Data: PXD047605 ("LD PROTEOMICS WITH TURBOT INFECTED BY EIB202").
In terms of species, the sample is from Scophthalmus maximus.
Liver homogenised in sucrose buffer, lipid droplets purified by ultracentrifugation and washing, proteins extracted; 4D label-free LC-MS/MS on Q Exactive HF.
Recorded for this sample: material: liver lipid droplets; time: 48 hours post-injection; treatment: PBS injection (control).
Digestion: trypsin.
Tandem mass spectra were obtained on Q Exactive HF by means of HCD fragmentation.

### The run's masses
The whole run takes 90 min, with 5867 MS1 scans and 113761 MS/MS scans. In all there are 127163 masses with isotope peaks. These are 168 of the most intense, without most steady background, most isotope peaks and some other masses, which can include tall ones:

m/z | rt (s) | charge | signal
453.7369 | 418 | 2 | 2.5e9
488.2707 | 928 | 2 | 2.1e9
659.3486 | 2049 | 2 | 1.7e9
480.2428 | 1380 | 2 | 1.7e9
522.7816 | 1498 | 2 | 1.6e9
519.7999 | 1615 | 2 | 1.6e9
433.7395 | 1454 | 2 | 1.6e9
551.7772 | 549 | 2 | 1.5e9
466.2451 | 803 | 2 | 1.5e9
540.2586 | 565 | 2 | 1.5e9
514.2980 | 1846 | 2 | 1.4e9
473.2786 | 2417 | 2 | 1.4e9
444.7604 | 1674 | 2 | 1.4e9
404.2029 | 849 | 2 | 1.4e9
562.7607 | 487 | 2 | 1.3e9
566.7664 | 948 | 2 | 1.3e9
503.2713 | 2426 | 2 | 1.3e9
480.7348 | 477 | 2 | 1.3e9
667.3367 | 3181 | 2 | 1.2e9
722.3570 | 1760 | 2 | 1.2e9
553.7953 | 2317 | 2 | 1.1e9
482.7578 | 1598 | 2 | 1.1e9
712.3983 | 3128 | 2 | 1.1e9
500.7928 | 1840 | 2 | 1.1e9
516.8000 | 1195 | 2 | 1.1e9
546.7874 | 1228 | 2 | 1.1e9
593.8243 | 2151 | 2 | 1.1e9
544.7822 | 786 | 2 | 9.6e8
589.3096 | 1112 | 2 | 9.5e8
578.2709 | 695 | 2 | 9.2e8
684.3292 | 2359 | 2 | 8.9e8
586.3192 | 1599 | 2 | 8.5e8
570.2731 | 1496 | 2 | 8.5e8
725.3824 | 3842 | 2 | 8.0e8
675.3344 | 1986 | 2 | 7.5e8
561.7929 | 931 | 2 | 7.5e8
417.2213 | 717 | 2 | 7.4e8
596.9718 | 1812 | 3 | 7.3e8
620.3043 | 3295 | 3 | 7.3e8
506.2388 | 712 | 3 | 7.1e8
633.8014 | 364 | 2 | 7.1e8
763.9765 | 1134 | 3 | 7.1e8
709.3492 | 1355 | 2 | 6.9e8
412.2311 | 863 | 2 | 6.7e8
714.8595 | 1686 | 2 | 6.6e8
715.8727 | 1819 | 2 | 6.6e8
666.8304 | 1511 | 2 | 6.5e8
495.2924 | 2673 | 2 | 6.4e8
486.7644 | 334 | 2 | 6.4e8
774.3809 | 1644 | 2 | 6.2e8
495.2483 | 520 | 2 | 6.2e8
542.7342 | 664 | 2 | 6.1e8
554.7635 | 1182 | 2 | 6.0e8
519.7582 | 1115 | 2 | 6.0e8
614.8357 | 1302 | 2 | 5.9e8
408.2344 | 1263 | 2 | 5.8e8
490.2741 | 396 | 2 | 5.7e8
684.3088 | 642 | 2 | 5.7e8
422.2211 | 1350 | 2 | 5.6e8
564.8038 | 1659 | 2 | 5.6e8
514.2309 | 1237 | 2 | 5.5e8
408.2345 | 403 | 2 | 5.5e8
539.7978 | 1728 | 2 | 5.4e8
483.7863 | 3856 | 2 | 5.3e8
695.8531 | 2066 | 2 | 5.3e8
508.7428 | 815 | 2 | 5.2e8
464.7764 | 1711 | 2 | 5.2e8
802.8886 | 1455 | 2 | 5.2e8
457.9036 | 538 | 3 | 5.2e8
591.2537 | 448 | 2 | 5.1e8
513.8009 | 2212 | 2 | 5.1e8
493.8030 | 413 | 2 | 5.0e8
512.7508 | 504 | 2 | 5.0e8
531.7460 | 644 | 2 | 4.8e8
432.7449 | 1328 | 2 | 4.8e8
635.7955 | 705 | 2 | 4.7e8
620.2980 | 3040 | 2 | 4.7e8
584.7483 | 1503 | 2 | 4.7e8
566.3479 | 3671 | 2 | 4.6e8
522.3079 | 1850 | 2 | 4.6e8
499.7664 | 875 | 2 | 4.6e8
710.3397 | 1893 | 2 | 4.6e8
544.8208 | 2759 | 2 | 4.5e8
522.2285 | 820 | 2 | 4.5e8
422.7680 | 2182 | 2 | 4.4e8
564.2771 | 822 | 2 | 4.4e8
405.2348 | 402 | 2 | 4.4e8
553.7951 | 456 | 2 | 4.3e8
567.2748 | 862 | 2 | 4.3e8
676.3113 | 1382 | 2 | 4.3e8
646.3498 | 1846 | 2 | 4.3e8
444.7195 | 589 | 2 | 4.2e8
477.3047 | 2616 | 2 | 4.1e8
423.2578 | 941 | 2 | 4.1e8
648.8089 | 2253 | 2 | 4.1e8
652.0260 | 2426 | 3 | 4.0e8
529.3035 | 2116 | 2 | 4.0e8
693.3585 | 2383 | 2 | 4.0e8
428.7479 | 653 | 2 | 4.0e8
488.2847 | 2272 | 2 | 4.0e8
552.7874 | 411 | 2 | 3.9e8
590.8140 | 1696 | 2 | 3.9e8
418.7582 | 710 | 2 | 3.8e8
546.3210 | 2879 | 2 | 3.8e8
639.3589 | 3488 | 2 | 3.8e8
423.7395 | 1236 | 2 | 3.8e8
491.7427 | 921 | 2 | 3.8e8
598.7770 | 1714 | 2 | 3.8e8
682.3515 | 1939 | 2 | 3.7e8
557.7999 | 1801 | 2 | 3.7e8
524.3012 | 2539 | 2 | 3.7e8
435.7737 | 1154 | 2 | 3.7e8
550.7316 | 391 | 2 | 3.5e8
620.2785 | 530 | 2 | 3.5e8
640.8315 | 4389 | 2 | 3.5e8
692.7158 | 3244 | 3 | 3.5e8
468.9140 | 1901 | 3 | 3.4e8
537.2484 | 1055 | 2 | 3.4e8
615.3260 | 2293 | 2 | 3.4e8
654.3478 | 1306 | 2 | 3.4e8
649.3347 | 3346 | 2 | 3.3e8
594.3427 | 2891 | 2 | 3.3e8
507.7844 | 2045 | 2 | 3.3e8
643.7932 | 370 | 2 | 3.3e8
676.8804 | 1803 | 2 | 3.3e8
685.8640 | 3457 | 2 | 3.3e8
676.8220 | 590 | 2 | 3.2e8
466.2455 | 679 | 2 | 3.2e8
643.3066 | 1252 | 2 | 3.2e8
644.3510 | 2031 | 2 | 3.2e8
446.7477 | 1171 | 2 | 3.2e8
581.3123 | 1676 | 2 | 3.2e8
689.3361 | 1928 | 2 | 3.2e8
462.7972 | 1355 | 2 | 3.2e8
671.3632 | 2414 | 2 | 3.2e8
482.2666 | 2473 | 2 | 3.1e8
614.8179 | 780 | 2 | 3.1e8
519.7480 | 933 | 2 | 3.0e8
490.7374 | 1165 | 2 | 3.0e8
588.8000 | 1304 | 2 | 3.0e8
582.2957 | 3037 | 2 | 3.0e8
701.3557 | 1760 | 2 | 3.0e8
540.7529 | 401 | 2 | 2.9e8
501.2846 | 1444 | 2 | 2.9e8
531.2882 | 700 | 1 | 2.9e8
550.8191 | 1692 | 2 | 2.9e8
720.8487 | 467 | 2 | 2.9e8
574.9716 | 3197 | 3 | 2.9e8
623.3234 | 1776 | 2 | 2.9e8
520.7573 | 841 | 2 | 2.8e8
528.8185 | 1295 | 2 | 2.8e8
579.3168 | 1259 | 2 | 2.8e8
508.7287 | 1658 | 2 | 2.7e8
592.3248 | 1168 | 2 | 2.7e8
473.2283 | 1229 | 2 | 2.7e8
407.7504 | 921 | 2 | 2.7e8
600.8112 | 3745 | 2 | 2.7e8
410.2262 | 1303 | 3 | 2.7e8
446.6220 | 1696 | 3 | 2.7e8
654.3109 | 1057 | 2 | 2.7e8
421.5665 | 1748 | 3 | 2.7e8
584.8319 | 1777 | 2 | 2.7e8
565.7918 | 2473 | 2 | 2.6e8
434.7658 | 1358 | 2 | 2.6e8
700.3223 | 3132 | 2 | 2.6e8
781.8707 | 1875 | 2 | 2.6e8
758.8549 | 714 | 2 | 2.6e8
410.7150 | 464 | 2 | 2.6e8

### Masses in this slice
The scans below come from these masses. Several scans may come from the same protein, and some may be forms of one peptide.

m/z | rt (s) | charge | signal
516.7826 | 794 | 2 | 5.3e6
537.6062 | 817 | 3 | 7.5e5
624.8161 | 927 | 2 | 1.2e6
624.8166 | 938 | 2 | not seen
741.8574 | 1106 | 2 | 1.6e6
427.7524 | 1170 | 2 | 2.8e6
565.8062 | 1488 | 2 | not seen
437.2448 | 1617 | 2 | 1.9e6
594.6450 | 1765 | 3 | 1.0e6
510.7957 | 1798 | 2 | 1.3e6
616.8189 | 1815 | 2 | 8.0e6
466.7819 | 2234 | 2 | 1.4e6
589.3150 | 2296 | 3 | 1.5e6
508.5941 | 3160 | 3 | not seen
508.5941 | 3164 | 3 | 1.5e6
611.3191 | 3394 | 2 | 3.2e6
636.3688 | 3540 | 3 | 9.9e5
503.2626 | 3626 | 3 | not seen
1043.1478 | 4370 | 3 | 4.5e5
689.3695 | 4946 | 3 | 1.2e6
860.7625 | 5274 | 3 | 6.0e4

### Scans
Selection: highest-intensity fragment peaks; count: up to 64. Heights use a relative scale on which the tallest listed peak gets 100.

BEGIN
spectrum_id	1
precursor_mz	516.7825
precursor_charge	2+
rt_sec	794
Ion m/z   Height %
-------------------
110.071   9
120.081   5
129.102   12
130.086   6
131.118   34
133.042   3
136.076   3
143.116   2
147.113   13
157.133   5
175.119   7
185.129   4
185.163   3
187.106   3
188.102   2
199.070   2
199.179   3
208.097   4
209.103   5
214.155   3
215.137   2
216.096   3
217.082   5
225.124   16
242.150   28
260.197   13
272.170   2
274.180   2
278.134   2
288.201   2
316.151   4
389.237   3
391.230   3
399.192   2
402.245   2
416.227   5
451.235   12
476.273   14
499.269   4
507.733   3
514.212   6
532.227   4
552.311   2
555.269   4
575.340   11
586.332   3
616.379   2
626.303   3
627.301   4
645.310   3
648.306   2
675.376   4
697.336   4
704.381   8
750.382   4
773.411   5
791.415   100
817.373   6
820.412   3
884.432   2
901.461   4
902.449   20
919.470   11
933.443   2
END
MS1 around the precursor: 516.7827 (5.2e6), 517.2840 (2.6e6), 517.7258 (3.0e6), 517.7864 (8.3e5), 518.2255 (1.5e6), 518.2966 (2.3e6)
Likeliest peptide: LQSEVSELK (99%)
Source protein: IST1 homolog (SMAX5B_012539, A0A2U9BCS9)
Annotated peaks:
129.10: y1-H2O+
130.09: y1-NH3+
147.11: y1+
187.11: int(VS)
188.10: int(QS-CO)
199.07: int(SE-H2O)
214.16: a2+
216.10: int(QS)
217.08: int(SE)
225.12: b2-NH3+
242.15: b2+
260.20: y2+
316.15: int(SEV)
389.24: y3+
451.24: y8-H2O++
476.27: y4+
575.34: y5+
627.30: b6-NH3+
704.38: y6+
773.41: y7-H2O+
791.42: y7+
901.46: y8-H2O+
902.45: y8-NH3+
919.47: y8+

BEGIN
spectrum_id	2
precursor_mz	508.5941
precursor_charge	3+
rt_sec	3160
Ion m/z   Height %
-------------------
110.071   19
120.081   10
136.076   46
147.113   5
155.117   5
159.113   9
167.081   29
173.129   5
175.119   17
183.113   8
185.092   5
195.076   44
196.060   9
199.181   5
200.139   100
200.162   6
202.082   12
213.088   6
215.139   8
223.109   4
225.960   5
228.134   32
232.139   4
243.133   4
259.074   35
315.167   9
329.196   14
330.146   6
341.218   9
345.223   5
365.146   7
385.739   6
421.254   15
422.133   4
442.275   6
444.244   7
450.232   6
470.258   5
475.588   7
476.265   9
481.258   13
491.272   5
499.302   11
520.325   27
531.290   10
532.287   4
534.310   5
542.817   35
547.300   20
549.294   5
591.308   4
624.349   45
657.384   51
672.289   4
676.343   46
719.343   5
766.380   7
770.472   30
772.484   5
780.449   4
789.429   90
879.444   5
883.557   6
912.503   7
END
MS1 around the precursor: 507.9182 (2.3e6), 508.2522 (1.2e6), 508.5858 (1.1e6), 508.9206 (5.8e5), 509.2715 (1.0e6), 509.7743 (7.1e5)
Likeliest peptide: EM(ox)YSNILHVFVR (99%)
Source protein: Mitochondrial coenzyme A transporter SLC25A42 (slc25a42, A0A2U9BJE8)
Annotated peaks:
110.07: Imm-H
120.08: Imm-F
136.08: Imm-Y
175.12: y1+
213.09: b2-CH4SO+
259.07: b2-H2O+
315.17: int(SNI)
329.20: y5++
365.15: int(YSN)
385.74: y6++
421.25: y3+
442.28: y7++
499.30: y8++
520.33: y4+
534.31: y9-NH3++
542.82: y9++
624.35: y10++
657.38: y5+
770.47: y6+
883.56: y7+
Further peaks fit a co-eluting peptide: NILEAMIGR, 2+, precursor 508.78. Ions: b2+ 228.13, y2+ 232.14, b3+ 341.22, y3+ 345.22, y4+ 476.27, y5+ 547.30, y6+ 676.34, y7+ 789.43

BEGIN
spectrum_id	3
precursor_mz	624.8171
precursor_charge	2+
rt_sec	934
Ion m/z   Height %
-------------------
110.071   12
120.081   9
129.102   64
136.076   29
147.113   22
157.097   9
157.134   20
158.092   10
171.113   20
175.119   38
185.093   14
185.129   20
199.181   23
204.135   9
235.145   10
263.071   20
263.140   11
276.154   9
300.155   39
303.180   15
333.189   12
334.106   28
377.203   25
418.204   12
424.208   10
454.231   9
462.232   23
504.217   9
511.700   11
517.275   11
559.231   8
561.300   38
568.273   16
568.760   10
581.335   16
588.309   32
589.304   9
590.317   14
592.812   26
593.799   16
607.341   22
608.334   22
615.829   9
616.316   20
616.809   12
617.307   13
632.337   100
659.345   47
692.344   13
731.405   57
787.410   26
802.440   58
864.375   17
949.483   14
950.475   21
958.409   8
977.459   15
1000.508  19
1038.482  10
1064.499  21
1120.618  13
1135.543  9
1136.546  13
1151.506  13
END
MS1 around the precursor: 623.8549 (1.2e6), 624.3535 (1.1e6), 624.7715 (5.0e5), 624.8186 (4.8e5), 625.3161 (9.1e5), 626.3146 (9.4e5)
Likeliest peptide: LADM(ox)AVAVESAR (99%)
Source protein: Short-chain specific acyl-CoA dehydrogenase, mitochondrial (acads, A0A8D3AAD3)
Annotated peaks:
157.13: a2+
158.09: y1-NH3+
175.12: y1+
185.13: b2+
300.16: b3+
333.19: y3+
334.11: int(ADM(ox))
454.23: b5-CH4SO+
462.23: y4+
561.30: y5+
568.27: y11++
589.30: a6+
617.31: b6+
632.34: y6+
731.41: y7+
787.41: b8+
802.44: y8+
949.48: y9+
1000.51: y10-CH4SO+
1064.50: y10+
1135.54: y11+
1136.55: y11+ isotope

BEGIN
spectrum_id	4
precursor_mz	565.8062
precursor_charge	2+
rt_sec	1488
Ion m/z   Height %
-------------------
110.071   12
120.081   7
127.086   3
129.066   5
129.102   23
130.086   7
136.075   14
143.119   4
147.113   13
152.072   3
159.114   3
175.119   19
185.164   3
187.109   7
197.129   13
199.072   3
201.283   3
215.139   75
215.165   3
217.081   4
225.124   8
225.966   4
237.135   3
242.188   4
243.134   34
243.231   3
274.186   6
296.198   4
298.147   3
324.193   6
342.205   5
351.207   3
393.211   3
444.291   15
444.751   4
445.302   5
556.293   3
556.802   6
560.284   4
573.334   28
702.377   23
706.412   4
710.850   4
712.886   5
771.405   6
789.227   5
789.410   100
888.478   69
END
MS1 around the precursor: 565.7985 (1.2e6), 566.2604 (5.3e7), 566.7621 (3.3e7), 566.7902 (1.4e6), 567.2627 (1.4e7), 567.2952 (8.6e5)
Likeliest peptide: EIVSEEGLVR (99%)
Source protein: Mitochondrial coenzyme A transporter SLC25A42 (slc25a42, A0A2U9BJE8)
Annotated peaks:
159.11: int(VS-CO)
175.12: y1+
187.11: int(VS)
199.07: int(SE-H2O)
215.14: a2+
217.08: int(SE)
225.12: b2-H2O+
243.13: b2+
274.19: y2+
324.19: b3-H2O+
342.21: b3+
444.29: y4+
556.80: parent-H2O++
573.33: y5+
702.38: y6+
771.41: y7-H2O+
789.41: y7+
888.48: y8+

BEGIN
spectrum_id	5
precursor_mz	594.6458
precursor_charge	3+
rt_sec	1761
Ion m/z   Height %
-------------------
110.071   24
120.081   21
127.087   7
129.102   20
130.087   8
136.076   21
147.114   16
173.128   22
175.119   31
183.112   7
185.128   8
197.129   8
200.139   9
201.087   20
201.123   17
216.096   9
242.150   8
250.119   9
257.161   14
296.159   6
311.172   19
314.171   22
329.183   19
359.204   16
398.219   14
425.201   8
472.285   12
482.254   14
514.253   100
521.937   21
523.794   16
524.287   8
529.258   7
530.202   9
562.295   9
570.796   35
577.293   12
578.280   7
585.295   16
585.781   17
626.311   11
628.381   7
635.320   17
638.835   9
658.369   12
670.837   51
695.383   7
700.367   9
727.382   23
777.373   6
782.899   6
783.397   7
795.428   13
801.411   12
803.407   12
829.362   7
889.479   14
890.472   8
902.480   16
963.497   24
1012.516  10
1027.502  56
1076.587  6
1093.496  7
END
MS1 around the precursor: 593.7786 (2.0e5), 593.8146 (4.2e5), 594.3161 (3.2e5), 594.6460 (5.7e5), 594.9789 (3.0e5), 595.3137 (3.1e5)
Likeliest peptide: LSQLAELPETHQM(ox)LR (99%)
Source protein: Short-chain specific acyl-CoA dehydrogenase, mitochondrial (acads, A0A8D3AAD3)
Annotated peaks:
110.07: Imm-H
173.13: a2+
175.12: y1+
183.11: b2-H2O+
185.13: int(LA)
201.09: int(AE)
201.12: b2+
242.15: int(QL)
296.16: int(LAE-H2O)
311.17: b3-H2O+
314.17: int(LAE)
329.18: b3+
482.25: y8-CH4SO++
514.25: y8++
570.80: y9++
626.31: y10-H2O++
635.32: y10++
638.84: y11-CH4SO++
670.84: y11++
695.38: y12-CH4SO++
700.37: y5+
727.38: y12++
782.90: y13-NH3++
783.40: y6-H2O+
801.41: y6+
963.50: y8-CH4SO+
1027.50: y8+
1076.59: y9-CH4SO+

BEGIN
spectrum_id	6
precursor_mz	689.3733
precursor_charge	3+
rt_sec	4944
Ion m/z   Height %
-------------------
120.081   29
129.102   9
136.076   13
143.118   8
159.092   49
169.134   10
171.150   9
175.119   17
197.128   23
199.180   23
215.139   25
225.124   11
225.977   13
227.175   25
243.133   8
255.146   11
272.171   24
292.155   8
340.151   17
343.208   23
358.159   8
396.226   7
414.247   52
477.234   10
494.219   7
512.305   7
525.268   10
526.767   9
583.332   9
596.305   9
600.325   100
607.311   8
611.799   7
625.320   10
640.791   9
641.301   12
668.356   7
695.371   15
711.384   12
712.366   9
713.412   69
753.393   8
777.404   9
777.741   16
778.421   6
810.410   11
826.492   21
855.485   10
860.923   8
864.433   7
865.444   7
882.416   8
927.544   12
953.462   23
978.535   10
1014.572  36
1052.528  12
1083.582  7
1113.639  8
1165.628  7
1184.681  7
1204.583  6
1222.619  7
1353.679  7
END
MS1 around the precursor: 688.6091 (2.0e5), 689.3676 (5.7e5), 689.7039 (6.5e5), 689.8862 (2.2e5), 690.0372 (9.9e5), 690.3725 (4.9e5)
Likeliest peptide: ELDPGLQEAVSTLIWAAPR (90%)
Source protein: IST1 homolog (SMAX5B_012539, A0A2U9BCS9)
Annotated peaks:
159.09: Imm-W
175.12: y1+
199.18: int(LI-CO)
215.14: a2+
225.12: b2-H2O+
227.18: int(LI)
243.13: b2+
255.15: y2-NH3+
272.17: y2+
292.16: y5-NH3++
340.15: b3-H2O+
343.21: y3+
358.16: b3+
396.23: int(PGLQ)
414.25: y4+
494.22: b5-H2O+
525.27: int(PGLQE)
596.31: int(PGLQEA)
600.33: y5+
607.31: b6-H2O+
625.32: b6+
713.41: y6+
826.49: y7+
882.42: b8+
927.54: y8+
953.46: b9+
1014.57: y9+
1052.53: b10+
1113.64: y10+
1184.68: y11+
1353.68: b13+

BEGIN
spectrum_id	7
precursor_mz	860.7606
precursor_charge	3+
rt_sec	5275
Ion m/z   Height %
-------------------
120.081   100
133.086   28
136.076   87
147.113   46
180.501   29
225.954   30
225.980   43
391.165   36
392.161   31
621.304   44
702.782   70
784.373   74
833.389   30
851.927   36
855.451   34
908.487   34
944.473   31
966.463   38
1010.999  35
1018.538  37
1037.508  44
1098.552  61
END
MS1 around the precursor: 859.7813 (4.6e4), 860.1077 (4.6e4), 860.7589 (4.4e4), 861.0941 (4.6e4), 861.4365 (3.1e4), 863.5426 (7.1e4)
Likeliest peptide: none found

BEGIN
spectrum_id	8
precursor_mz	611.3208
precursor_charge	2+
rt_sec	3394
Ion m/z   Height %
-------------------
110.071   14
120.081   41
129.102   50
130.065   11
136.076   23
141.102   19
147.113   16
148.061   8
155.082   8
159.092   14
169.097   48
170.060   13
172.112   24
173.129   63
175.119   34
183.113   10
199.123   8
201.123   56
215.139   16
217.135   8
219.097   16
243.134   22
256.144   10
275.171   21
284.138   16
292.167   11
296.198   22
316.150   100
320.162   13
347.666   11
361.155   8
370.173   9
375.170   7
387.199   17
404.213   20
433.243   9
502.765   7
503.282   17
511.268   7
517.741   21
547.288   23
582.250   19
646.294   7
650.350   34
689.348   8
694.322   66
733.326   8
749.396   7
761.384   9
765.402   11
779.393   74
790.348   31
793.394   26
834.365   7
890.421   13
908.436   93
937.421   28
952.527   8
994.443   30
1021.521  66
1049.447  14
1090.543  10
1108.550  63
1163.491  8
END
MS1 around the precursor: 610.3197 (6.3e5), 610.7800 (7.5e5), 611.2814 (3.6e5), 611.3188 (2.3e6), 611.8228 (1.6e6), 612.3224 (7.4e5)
Likeliest peptide: LSLEEFVEGAK (99%)
Source protein: Neurocalcin-delta isoform 3 (SMAX5B_015687, A0A2U9D0X3)
Annotated peaks:
120.08: Imm-F
129.10: y1-H2O+
147.11: y1+
173.13: a2+
183.11: b2-H2O+
201.12: b2+
215.14: int(LE-CO)
243.13: int(LE)
275.17: y3+
296.20: b3-H2O+
404.21: y4+
503.28: y5+
511.27: y9++
650.35: y6+
761.38: y7-H2O+
779.39: y7+
890.42: y8-H2O+
908.44: y8+
1021.52: y9+
1090.54: y10-H2O+
1108.55: y10+

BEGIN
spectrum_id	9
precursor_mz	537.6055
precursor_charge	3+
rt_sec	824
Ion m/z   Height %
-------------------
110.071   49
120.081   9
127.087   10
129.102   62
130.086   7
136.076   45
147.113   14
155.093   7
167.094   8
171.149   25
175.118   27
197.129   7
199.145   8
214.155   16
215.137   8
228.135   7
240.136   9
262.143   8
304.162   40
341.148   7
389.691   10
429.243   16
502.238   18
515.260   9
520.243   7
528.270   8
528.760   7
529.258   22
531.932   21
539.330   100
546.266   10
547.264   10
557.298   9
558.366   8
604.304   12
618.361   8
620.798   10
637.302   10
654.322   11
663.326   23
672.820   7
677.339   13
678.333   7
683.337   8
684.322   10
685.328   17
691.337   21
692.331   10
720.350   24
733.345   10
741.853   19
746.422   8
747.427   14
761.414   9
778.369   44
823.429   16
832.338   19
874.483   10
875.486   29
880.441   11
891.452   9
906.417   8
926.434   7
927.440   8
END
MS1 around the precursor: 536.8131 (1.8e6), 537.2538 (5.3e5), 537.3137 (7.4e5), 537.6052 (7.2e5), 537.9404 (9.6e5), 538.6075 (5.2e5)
Likeliest peptide: KEIADYLSSGKDER (99%)
Source protein: IST1 homolog (SMAX5B_012539, A0A2U9BCS9)
Annotated peaks:
136.08: Imm-Y
175.12: y1+
240.14: b2-H2O+
304.16: y2+
389.69: y7++
531.93: parent-NH3+++
557.30: b5+
604.30: y5+
620.80: y11++
654.32: b12++
677.34: y12++
691.34: y6+
720.35: b6+
733.35: y13-NH3++
741.85: y13++
778.37: y7+
891.45: y8+

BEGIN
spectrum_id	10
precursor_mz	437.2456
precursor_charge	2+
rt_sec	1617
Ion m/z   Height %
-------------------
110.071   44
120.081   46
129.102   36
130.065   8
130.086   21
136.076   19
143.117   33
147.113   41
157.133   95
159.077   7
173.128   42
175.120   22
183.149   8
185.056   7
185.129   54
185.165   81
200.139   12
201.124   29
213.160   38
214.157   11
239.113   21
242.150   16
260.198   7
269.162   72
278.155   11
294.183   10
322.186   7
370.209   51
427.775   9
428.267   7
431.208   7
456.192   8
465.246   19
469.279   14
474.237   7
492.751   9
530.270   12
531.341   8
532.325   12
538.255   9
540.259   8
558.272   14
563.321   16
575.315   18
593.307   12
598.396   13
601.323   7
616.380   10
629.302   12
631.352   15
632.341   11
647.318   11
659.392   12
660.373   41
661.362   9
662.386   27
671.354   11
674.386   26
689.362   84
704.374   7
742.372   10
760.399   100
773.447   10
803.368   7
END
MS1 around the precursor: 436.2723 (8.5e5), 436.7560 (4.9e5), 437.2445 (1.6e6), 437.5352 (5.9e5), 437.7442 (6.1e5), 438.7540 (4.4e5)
Likeliest peptide: not identified

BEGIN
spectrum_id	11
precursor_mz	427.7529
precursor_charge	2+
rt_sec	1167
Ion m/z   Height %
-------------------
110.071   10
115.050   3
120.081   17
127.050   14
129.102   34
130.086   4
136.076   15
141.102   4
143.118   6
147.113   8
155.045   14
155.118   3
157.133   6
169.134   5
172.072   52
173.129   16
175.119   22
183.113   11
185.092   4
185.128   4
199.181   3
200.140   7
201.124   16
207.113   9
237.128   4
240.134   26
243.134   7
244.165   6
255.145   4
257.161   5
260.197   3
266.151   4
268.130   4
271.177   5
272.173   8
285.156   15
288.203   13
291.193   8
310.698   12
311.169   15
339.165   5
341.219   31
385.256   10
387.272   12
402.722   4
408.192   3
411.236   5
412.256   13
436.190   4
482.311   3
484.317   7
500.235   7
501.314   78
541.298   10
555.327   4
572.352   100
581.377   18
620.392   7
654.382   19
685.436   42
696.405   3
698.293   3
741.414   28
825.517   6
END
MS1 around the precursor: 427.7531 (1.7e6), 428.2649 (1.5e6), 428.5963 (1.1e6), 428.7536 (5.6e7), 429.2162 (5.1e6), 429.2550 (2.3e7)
Likeliest peptide: LSLEAPPK (99%)
Source protein: IST1 homolog (SMAX5B_012539, A0A2U9BCS9)
Annotated peaks:
129.10: y1-H2O+
130.09: y1-NH3+
147.11: y1+
173.13: a2+
183.11: b2-H2O+
201.12: b2+
244.17: y2+
341.22: y3+
412.26: y4+
541.30: y5+
654.38: y6+
741.41: y7+

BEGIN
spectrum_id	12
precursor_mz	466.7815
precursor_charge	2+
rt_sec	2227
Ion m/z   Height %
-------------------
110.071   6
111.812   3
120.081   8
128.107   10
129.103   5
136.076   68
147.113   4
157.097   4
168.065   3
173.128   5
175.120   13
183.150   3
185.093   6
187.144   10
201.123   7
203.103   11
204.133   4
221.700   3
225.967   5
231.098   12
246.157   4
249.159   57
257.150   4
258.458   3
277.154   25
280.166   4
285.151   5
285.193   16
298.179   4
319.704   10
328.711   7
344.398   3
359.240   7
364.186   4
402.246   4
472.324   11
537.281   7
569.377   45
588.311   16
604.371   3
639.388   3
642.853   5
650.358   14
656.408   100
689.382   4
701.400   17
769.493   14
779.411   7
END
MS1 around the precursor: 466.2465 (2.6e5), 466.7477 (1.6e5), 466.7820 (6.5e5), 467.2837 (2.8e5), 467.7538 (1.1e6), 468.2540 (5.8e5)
Likeliest peptide: YLSPLLAR (99%)
Source protein: Solute carrier family 12 member 5-like (F2P81_011456, A0A6A4SYL0)
Annotated peaks:
136.08: Imm-Y
157.10: int(SP-CO)
173.13: int(LS-CO)
175.12: y1+
185.09: int(SP)
201.12: int(LS)
246.16: y2+
249.16: a2+
277.15: b2+
280.17: int(LSP-H2O)
285.19: y5++
298.18: int(LSP)
319.70: y6-H2O++
328.71: y6++
359.24: y3+
364.19: b3+
472.32: y4+
569.38: y5+
639.39: y6-NH3+
656.41: y6+
769.49: y7+

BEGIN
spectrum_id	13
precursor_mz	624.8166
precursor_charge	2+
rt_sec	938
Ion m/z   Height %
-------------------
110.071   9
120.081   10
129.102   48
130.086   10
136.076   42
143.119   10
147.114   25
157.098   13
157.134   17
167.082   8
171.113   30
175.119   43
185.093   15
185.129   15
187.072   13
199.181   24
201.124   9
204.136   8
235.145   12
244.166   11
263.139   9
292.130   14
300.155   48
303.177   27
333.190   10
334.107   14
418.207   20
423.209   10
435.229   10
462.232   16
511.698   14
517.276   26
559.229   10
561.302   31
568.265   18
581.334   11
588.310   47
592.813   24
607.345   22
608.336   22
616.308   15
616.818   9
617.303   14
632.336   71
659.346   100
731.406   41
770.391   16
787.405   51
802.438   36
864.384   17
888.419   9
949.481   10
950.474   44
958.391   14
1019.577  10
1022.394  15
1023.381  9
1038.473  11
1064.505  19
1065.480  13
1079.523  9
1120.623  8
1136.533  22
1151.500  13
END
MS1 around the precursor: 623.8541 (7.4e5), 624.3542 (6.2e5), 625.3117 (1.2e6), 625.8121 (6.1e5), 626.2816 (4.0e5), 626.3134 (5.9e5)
The same precursor as scan 3 and at about the same time. The peaks in common include scan 3's y3+, y4+, y5+, y6+, y7+, y8+, y9+ and y10+.
Likeliest peptide: LADM(ox)AVAVESAR (99%)
Source protein: Short-chain specific acyl-CoA dehydrogenase, mitochondrial (acads, A0A8D3AAD3)
Annotated peaks:
157.13: a2+
175.12: y1+
185.13: b2+
300.16: b3+
333.19: y3+
334.11: int(ADM(ox))
462.23: y4+
561.30: y5+
616.31: parent-NH3++
617.30: b6+
632.34: y6+
731.41: y7+
787.41: b8+
802.44: y8+
949.48: y9+
1064.51: y10+

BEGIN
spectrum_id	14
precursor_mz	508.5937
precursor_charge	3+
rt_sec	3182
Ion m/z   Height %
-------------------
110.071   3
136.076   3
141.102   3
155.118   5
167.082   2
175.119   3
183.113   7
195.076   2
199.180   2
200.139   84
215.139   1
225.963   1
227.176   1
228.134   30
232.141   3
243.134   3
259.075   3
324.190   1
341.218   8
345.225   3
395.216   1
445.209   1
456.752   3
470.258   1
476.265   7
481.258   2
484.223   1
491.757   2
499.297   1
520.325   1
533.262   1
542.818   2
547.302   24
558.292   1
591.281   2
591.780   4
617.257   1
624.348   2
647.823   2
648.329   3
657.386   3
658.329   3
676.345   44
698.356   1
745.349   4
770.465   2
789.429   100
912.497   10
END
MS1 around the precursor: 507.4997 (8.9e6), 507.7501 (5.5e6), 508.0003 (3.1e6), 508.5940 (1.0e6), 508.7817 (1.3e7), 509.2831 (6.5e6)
Same precursor as scan 2 and at about the same time. Shared peaks include scan 2's y1+, y4+, y5+, y6+, y8++, y9++ and y10++.
Likeliest peptide: EM(ox)YSNILHVFVR (90%)
Source protein: Mitochondrial coenzyme A transporter SLC25A42 (slc25a42, A0A2U9BJE8)
Annotated peaks:
110.07: Imm-H
136.08: Imm-Y
175.12: y1+
259.08: b2-H2O+
499.30: y8++
520.33: y4+
542.82: y9++
624.35: y10++
657.39: y5+
770.47: y6+
Further peaks fit a co-eluting peptide: NILEAMIGR, 2+, precursor 508.78. Ions: b2+ 228.13, y2+ 232.14, b3+ 341.22, y3+ 345.23, b4+ 470.26, y4+ 476.27, y5+ 547.30, y6+ 676.35, y7+ 789.43

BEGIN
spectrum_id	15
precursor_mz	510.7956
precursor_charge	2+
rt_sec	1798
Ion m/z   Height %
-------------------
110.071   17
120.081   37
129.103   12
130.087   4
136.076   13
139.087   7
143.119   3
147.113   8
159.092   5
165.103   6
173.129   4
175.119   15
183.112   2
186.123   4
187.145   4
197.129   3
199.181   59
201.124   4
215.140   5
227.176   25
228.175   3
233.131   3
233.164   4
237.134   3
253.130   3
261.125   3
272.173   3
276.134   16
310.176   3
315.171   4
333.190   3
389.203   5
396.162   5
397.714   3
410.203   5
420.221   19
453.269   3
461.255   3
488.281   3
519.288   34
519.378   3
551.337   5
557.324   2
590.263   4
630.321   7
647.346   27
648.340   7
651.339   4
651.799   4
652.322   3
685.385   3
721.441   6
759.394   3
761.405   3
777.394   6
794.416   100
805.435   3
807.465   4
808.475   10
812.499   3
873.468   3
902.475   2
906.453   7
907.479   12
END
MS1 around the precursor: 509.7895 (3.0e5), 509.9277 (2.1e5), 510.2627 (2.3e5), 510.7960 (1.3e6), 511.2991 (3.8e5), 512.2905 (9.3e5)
Likeliest peptide: IIFQVSSAR (99%)
Source protein: Mitochondrial coenzyme A transporter SLC25A42 (slc25a42, A0A2U9BJE8)
Annotated peaks:
120.08: Imm-F
175.12: y1+
199.18: a2+
227.18: b2+
276.13: int(FQ)
315.17: y6-H2O++
333.19: y3+
397.71: y7++
420.22: y4+
519.29: y5+
630.32: y6-NH3+
647.35: y6+
777.39: y7-NH3+
794.42: y7+

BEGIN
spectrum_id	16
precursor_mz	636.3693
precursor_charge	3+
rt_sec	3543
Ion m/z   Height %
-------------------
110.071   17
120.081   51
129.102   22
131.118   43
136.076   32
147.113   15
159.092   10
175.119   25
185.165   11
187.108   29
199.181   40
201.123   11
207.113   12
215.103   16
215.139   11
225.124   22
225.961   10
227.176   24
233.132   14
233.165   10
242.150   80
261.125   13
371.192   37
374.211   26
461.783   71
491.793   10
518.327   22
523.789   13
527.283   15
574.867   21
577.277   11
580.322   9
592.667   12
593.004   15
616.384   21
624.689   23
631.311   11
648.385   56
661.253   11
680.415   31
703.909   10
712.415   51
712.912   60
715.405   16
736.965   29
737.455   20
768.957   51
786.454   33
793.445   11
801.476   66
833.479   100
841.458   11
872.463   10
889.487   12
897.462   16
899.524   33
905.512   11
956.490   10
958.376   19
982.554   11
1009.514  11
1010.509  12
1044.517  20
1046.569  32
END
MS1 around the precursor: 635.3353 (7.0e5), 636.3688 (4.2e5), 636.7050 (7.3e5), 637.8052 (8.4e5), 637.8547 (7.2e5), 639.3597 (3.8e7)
Likeliest peptide: LQELQM(ox)LIPGLRPGLGR (99%)
Source protein: Solute carrier family 12 member 5-like (F2P81_011456, A0A6A4SYL0)
Annotated peaks:
175.12: y1+
225.12: b2-NH3+
242.15: b2+
371.19: b3+
374.21: int(M(ox)LI)
461.78: y9++
518.33: y10++
574.87: y11++
616.38: y12-CH4SO++
648.39: y12++
680.42: y13-CH4SO++
712.42: y13++
712.91: y13++ isotope
768.96: y14++
801.48: y15-CH4SO++
833.48: y15++
872.46: b7+

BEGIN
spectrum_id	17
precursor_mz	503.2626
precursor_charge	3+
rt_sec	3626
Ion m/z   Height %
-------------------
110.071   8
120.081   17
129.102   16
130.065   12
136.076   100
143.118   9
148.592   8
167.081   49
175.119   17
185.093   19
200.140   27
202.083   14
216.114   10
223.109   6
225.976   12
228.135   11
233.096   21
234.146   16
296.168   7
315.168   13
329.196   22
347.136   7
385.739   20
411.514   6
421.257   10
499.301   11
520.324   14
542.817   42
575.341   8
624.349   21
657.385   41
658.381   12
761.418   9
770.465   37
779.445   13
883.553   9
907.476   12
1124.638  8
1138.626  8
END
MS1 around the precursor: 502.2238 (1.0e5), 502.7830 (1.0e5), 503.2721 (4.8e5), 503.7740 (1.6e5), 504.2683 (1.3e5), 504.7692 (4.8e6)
Compared with scan 14, the neutral mass is about 15.99 Da lighter. Recurring here: scan 14's y1+, y4+, y5+, y6+, y8++, y9++ and y10++.
Likeliest peptide: EMYSNILHVFVR (99%)
Source protein: Mitochondrial coenzyme A transporter SLC25A42 (slc25a42, A0A2U9BJE8)
Annotated peaks:
110.07: Imm-H
120.08: Imm-F
136.08: Imm-Y
175.12: y1+
200.14: int(NI-CO)
202.08: int(SN)
228.14: int(NI)
233.10: a2+
315.17: int(SNI)
329.20: y5++
385.74: y6++
421.26: y3+
499.30: y8++
520.32: y4+
542.82: y9++
624.35: y10++
657.39: y5+
770.47: y6+
883.55: y7+

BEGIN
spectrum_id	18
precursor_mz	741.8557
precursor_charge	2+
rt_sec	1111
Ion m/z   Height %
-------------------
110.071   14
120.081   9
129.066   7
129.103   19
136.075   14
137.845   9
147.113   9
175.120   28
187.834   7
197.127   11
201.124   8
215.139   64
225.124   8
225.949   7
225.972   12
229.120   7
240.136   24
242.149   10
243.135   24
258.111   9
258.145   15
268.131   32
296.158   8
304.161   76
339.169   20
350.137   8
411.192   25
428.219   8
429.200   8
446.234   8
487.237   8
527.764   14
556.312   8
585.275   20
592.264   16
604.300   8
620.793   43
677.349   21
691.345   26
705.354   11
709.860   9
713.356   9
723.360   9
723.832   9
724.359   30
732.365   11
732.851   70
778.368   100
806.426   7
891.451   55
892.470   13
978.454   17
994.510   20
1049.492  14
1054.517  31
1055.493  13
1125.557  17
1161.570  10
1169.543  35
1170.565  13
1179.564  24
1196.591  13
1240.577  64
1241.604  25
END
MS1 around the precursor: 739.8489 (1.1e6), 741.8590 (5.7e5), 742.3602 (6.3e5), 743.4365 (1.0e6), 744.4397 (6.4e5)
Relative to scan 9, the neutral mass is about 128.10 Da lighter. Shared peaks include that scan's y1+, y2+, y5+, y6+, y7+, y8+ and y11++. Moved by the same mass: scan 9's b5+ to 429.20 (b4+ here), b6+ to 592.26 (b5+ here).
Likeliest peptide: EIADYLSSGKDER (99%)
Source protein: IST1 homolog (SMAX5B_012539, A0A2U9BCS9)
Annotated peaks:
136.08: Imm-Y
175.12: y1+
201.12: int(LS)
215.14: a2+
225.12: b2-H2O+
243.14: b2+
296.16: b3-H2O+
304.16: y2+
350.14: int(ADY)
411.19: b4-H2O+
429.20: b4+
446.23: y8++
527.76: y9++
585.28: y10++
592.26: b5+
604.30: y5+
620.79: y11++
677.35: a6+
691.35: y6+
705.35: b6+
732.85: parent-H2O++
778.37: y7+
891.45: y8+
1054.52: y9+
1169.54: y10+
1179.56: b11+
1240.58: y11+

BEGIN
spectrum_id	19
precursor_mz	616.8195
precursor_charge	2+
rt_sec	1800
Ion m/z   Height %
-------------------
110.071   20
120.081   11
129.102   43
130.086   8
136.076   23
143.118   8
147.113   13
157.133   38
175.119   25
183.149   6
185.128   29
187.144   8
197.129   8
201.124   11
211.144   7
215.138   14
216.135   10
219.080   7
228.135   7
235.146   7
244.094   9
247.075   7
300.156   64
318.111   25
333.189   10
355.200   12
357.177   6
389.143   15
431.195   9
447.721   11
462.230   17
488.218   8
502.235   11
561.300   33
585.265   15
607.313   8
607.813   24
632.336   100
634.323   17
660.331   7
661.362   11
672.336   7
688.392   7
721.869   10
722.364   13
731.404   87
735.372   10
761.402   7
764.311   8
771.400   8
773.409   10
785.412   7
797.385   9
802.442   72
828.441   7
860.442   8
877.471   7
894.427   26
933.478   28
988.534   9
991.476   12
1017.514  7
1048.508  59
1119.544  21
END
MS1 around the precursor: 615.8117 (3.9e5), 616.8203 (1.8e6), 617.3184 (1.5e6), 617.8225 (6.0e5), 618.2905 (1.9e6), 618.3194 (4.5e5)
Relative to scan 13, the neutral mass is about 15.99 Da lighter. The peaks in common include that scan's b3+, y1+, y3+, y4+, y5+, y6+, y7+ and y8+. Shifted by that mass: that scan's b8+ to 771.40, y9+ to 933.48, y10+ to 1048.51.
Likeliest peptide: LADMAVAVESAR (99%)
Source protein: Short-chain specific acyl-CoA dehydrogenase, mitochondrial (acads, A0A8D3AAD3)
Annotated peaks:
157.13: a2+
175.12: y1+
185.13: b2+
219.08: int(DM-CO)
247.08: int(DM)
300.16: b3+
318.11: int(ADM)
333.19: y3+
431.20: b4+
462.23: y4+
502.24: b5+
561.30: y5+
607.81: parent-H2O++
632.34: y6+
672.34: b7+
731.40: y7+
771.40: b8+
785.41: y8-NH3+
802.44: y8+
933.48: y9+
1048.51: y10+
1119.54: y11+

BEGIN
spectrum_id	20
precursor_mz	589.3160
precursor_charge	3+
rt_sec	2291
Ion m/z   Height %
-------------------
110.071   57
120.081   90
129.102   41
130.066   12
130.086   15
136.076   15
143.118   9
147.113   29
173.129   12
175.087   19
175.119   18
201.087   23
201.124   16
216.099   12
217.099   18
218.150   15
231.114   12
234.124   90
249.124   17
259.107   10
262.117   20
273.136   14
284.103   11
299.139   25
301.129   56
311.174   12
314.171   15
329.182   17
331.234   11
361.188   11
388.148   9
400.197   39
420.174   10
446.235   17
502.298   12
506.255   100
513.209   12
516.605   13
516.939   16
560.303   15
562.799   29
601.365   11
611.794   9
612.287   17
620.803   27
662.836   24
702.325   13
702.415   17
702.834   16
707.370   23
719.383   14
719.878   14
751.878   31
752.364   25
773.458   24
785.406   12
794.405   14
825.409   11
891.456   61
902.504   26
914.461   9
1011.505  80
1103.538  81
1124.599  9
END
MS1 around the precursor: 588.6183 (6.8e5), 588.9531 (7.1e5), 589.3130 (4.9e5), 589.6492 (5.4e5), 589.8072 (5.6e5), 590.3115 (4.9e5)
Against scan 5, the neutral mass is about 15.99 Da lighter. Recurring here: scan 5's b2+, b3+ and y1+. Shifted by that mass, divided by the ion's charge: that scan's y6+ to 785.41, y8+ to 1011.51, y8++ to 506.26, y9++ to 562.80, y11++ to 662.84.
Likeliest peptide: LSQLAELPETHQMLR (99%)
Source protein: Short-chain specific acyl-CoA dehydrogenase, mitochondrial (acads, A0A8D3AAD3)
Annotated peaks:
110.07: Imm-H
173.13: a2+
175.12: y1+
201.12: b2+
311.17: b3-H2O+
314.17: int(LAE)
329.18: b3+
506.26: y8++
562.80: y9++
662.84: y11++
719.38: y12++
785.41: y6+
914.46: y7+
1011.51: y8+
1124.60: y9+

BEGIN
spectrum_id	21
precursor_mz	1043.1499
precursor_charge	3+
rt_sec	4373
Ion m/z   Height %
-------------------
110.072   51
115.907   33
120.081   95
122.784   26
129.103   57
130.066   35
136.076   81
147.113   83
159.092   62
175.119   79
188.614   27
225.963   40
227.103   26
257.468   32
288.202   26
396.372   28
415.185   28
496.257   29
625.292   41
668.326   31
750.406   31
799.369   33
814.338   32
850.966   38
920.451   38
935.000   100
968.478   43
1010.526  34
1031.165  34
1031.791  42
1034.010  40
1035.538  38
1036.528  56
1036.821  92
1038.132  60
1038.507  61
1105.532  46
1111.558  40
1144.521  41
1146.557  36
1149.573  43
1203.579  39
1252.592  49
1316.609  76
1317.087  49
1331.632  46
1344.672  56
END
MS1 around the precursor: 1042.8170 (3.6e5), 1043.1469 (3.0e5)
Likeliest peptide: LRPDVMQDLMDNTDFTEHEITEWYK isolated at M+1 (75%)
Source protein: Neurocalcin-delta isoform 3 (SMAX5B_015687, A0A2U9D0X3), if the peptide is right
Annotated peaks:
110.07: Imm-H
120.08: Imm-F
129.10: y1-H2O+
136.08: Imm-Y
147.11: y1+
159.09: Imm-W
175.12: b3-H2O++
496.26: y3+
625.29: y4+
668.33: y10++
799.37: y12++
968.48: y7+
1036.82: parent-H2O+++
1105.53: y8+
1144.52: b19++

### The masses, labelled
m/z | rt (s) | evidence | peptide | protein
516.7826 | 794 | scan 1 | LQSEVSELK | IST1 homolog (A0A2U9BCS9)
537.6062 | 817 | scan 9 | KEIADYLSSGKDER | IST1 homolog (A0A2U9BCS9)
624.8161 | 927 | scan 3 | LADM(ox)AVAVESAR | acads
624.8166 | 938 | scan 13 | LADM(ox)AVAVESAR | acads
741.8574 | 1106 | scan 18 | EIADYLSSGKDER | IST1 homolog (A0A2U9BCS9)
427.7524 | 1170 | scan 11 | LSLEAPPK | IST1 homolog (A0A2U9BCS9)
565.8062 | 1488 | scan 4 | EIVSEEGLVR | slc25a42
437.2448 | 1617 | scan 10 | no label | -
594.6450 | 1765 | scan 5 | LSQLAELPETHQM(ox)LR | acads
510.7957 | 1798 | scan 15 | IIFQVSSAR | slc25a42
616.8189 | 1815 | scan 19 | LADMAVAVESAR | acads
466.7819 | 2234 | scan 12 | YLSPLLAR | Solute carrier family 12 member 5-like (A0A6A4SYL0)
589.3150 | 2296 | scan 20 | LSQLAELPETHQMLR | acads
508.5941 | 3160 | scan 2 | EM(ox)YSNILHVFVR | slc25a42
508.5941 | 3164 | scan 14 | EM(ox)YSNILHVFVR | slc25a42
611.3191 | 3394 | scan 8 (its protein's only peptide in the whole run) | LSLEEFVEGAK | Neurocalcin-delta isoform 3 (A0A2U9D0X3) (rests on one peptide)
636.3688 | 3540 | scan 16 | LQELQM(ox)LIPGLRPGLGR | Solute carrier family 12 member 5-like (A0A6A4SYL0)
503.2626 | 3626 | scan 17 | EMYSNILHVFVR | slc25a42
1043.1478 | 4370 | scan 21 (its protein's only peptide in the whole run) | LRPDVMQDLMDNTDFTEHEITEWYK isolated at M+1 (uncertain) | Neurocalcin-delta isoform 3 (A0A2U9D0X3), if the peptide is right (rests on one peptide)
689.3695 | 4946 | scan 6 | ELDPGLQEAVSTLIWAAPR | IST1 homolog (A0A2U9BCS9)
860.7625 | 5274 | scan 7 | no label | -

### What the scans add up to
- Scans 1, 6, 9, 11 and 18: 5 peptides of IST1 homolog (SMAX5B_012539, A0A2U9BCS9). These scans cover residues 738-751, 791-818 and 852-859 of its 1040 residues.
- Scans 2, 4, 14, 15 and 17: 3 peptides of Mitochondrial coenzyme A transporter SLC25A42 (slc25a42, A0A2U9BJE8). These scans cover residues 61-69, 167-178 and 275-284 of its 326 residues.
- Scans 3, 5, 13, 19 and 20: 2 peptides of Short-chain specific acyl-CoA dehydrogenase, mitochondrial (acads, A0A8D3AAD3). These scans cover residues 48-62 and 334-345 of its 435 residues.
- Scans 12 and 16: 2 peptides of Solute carrier family 12 member 5-like (F2P81_011456, A0A6A4SYL0). These scans cover residues 1379-1386 and 1443-1459 of its 1533 residues.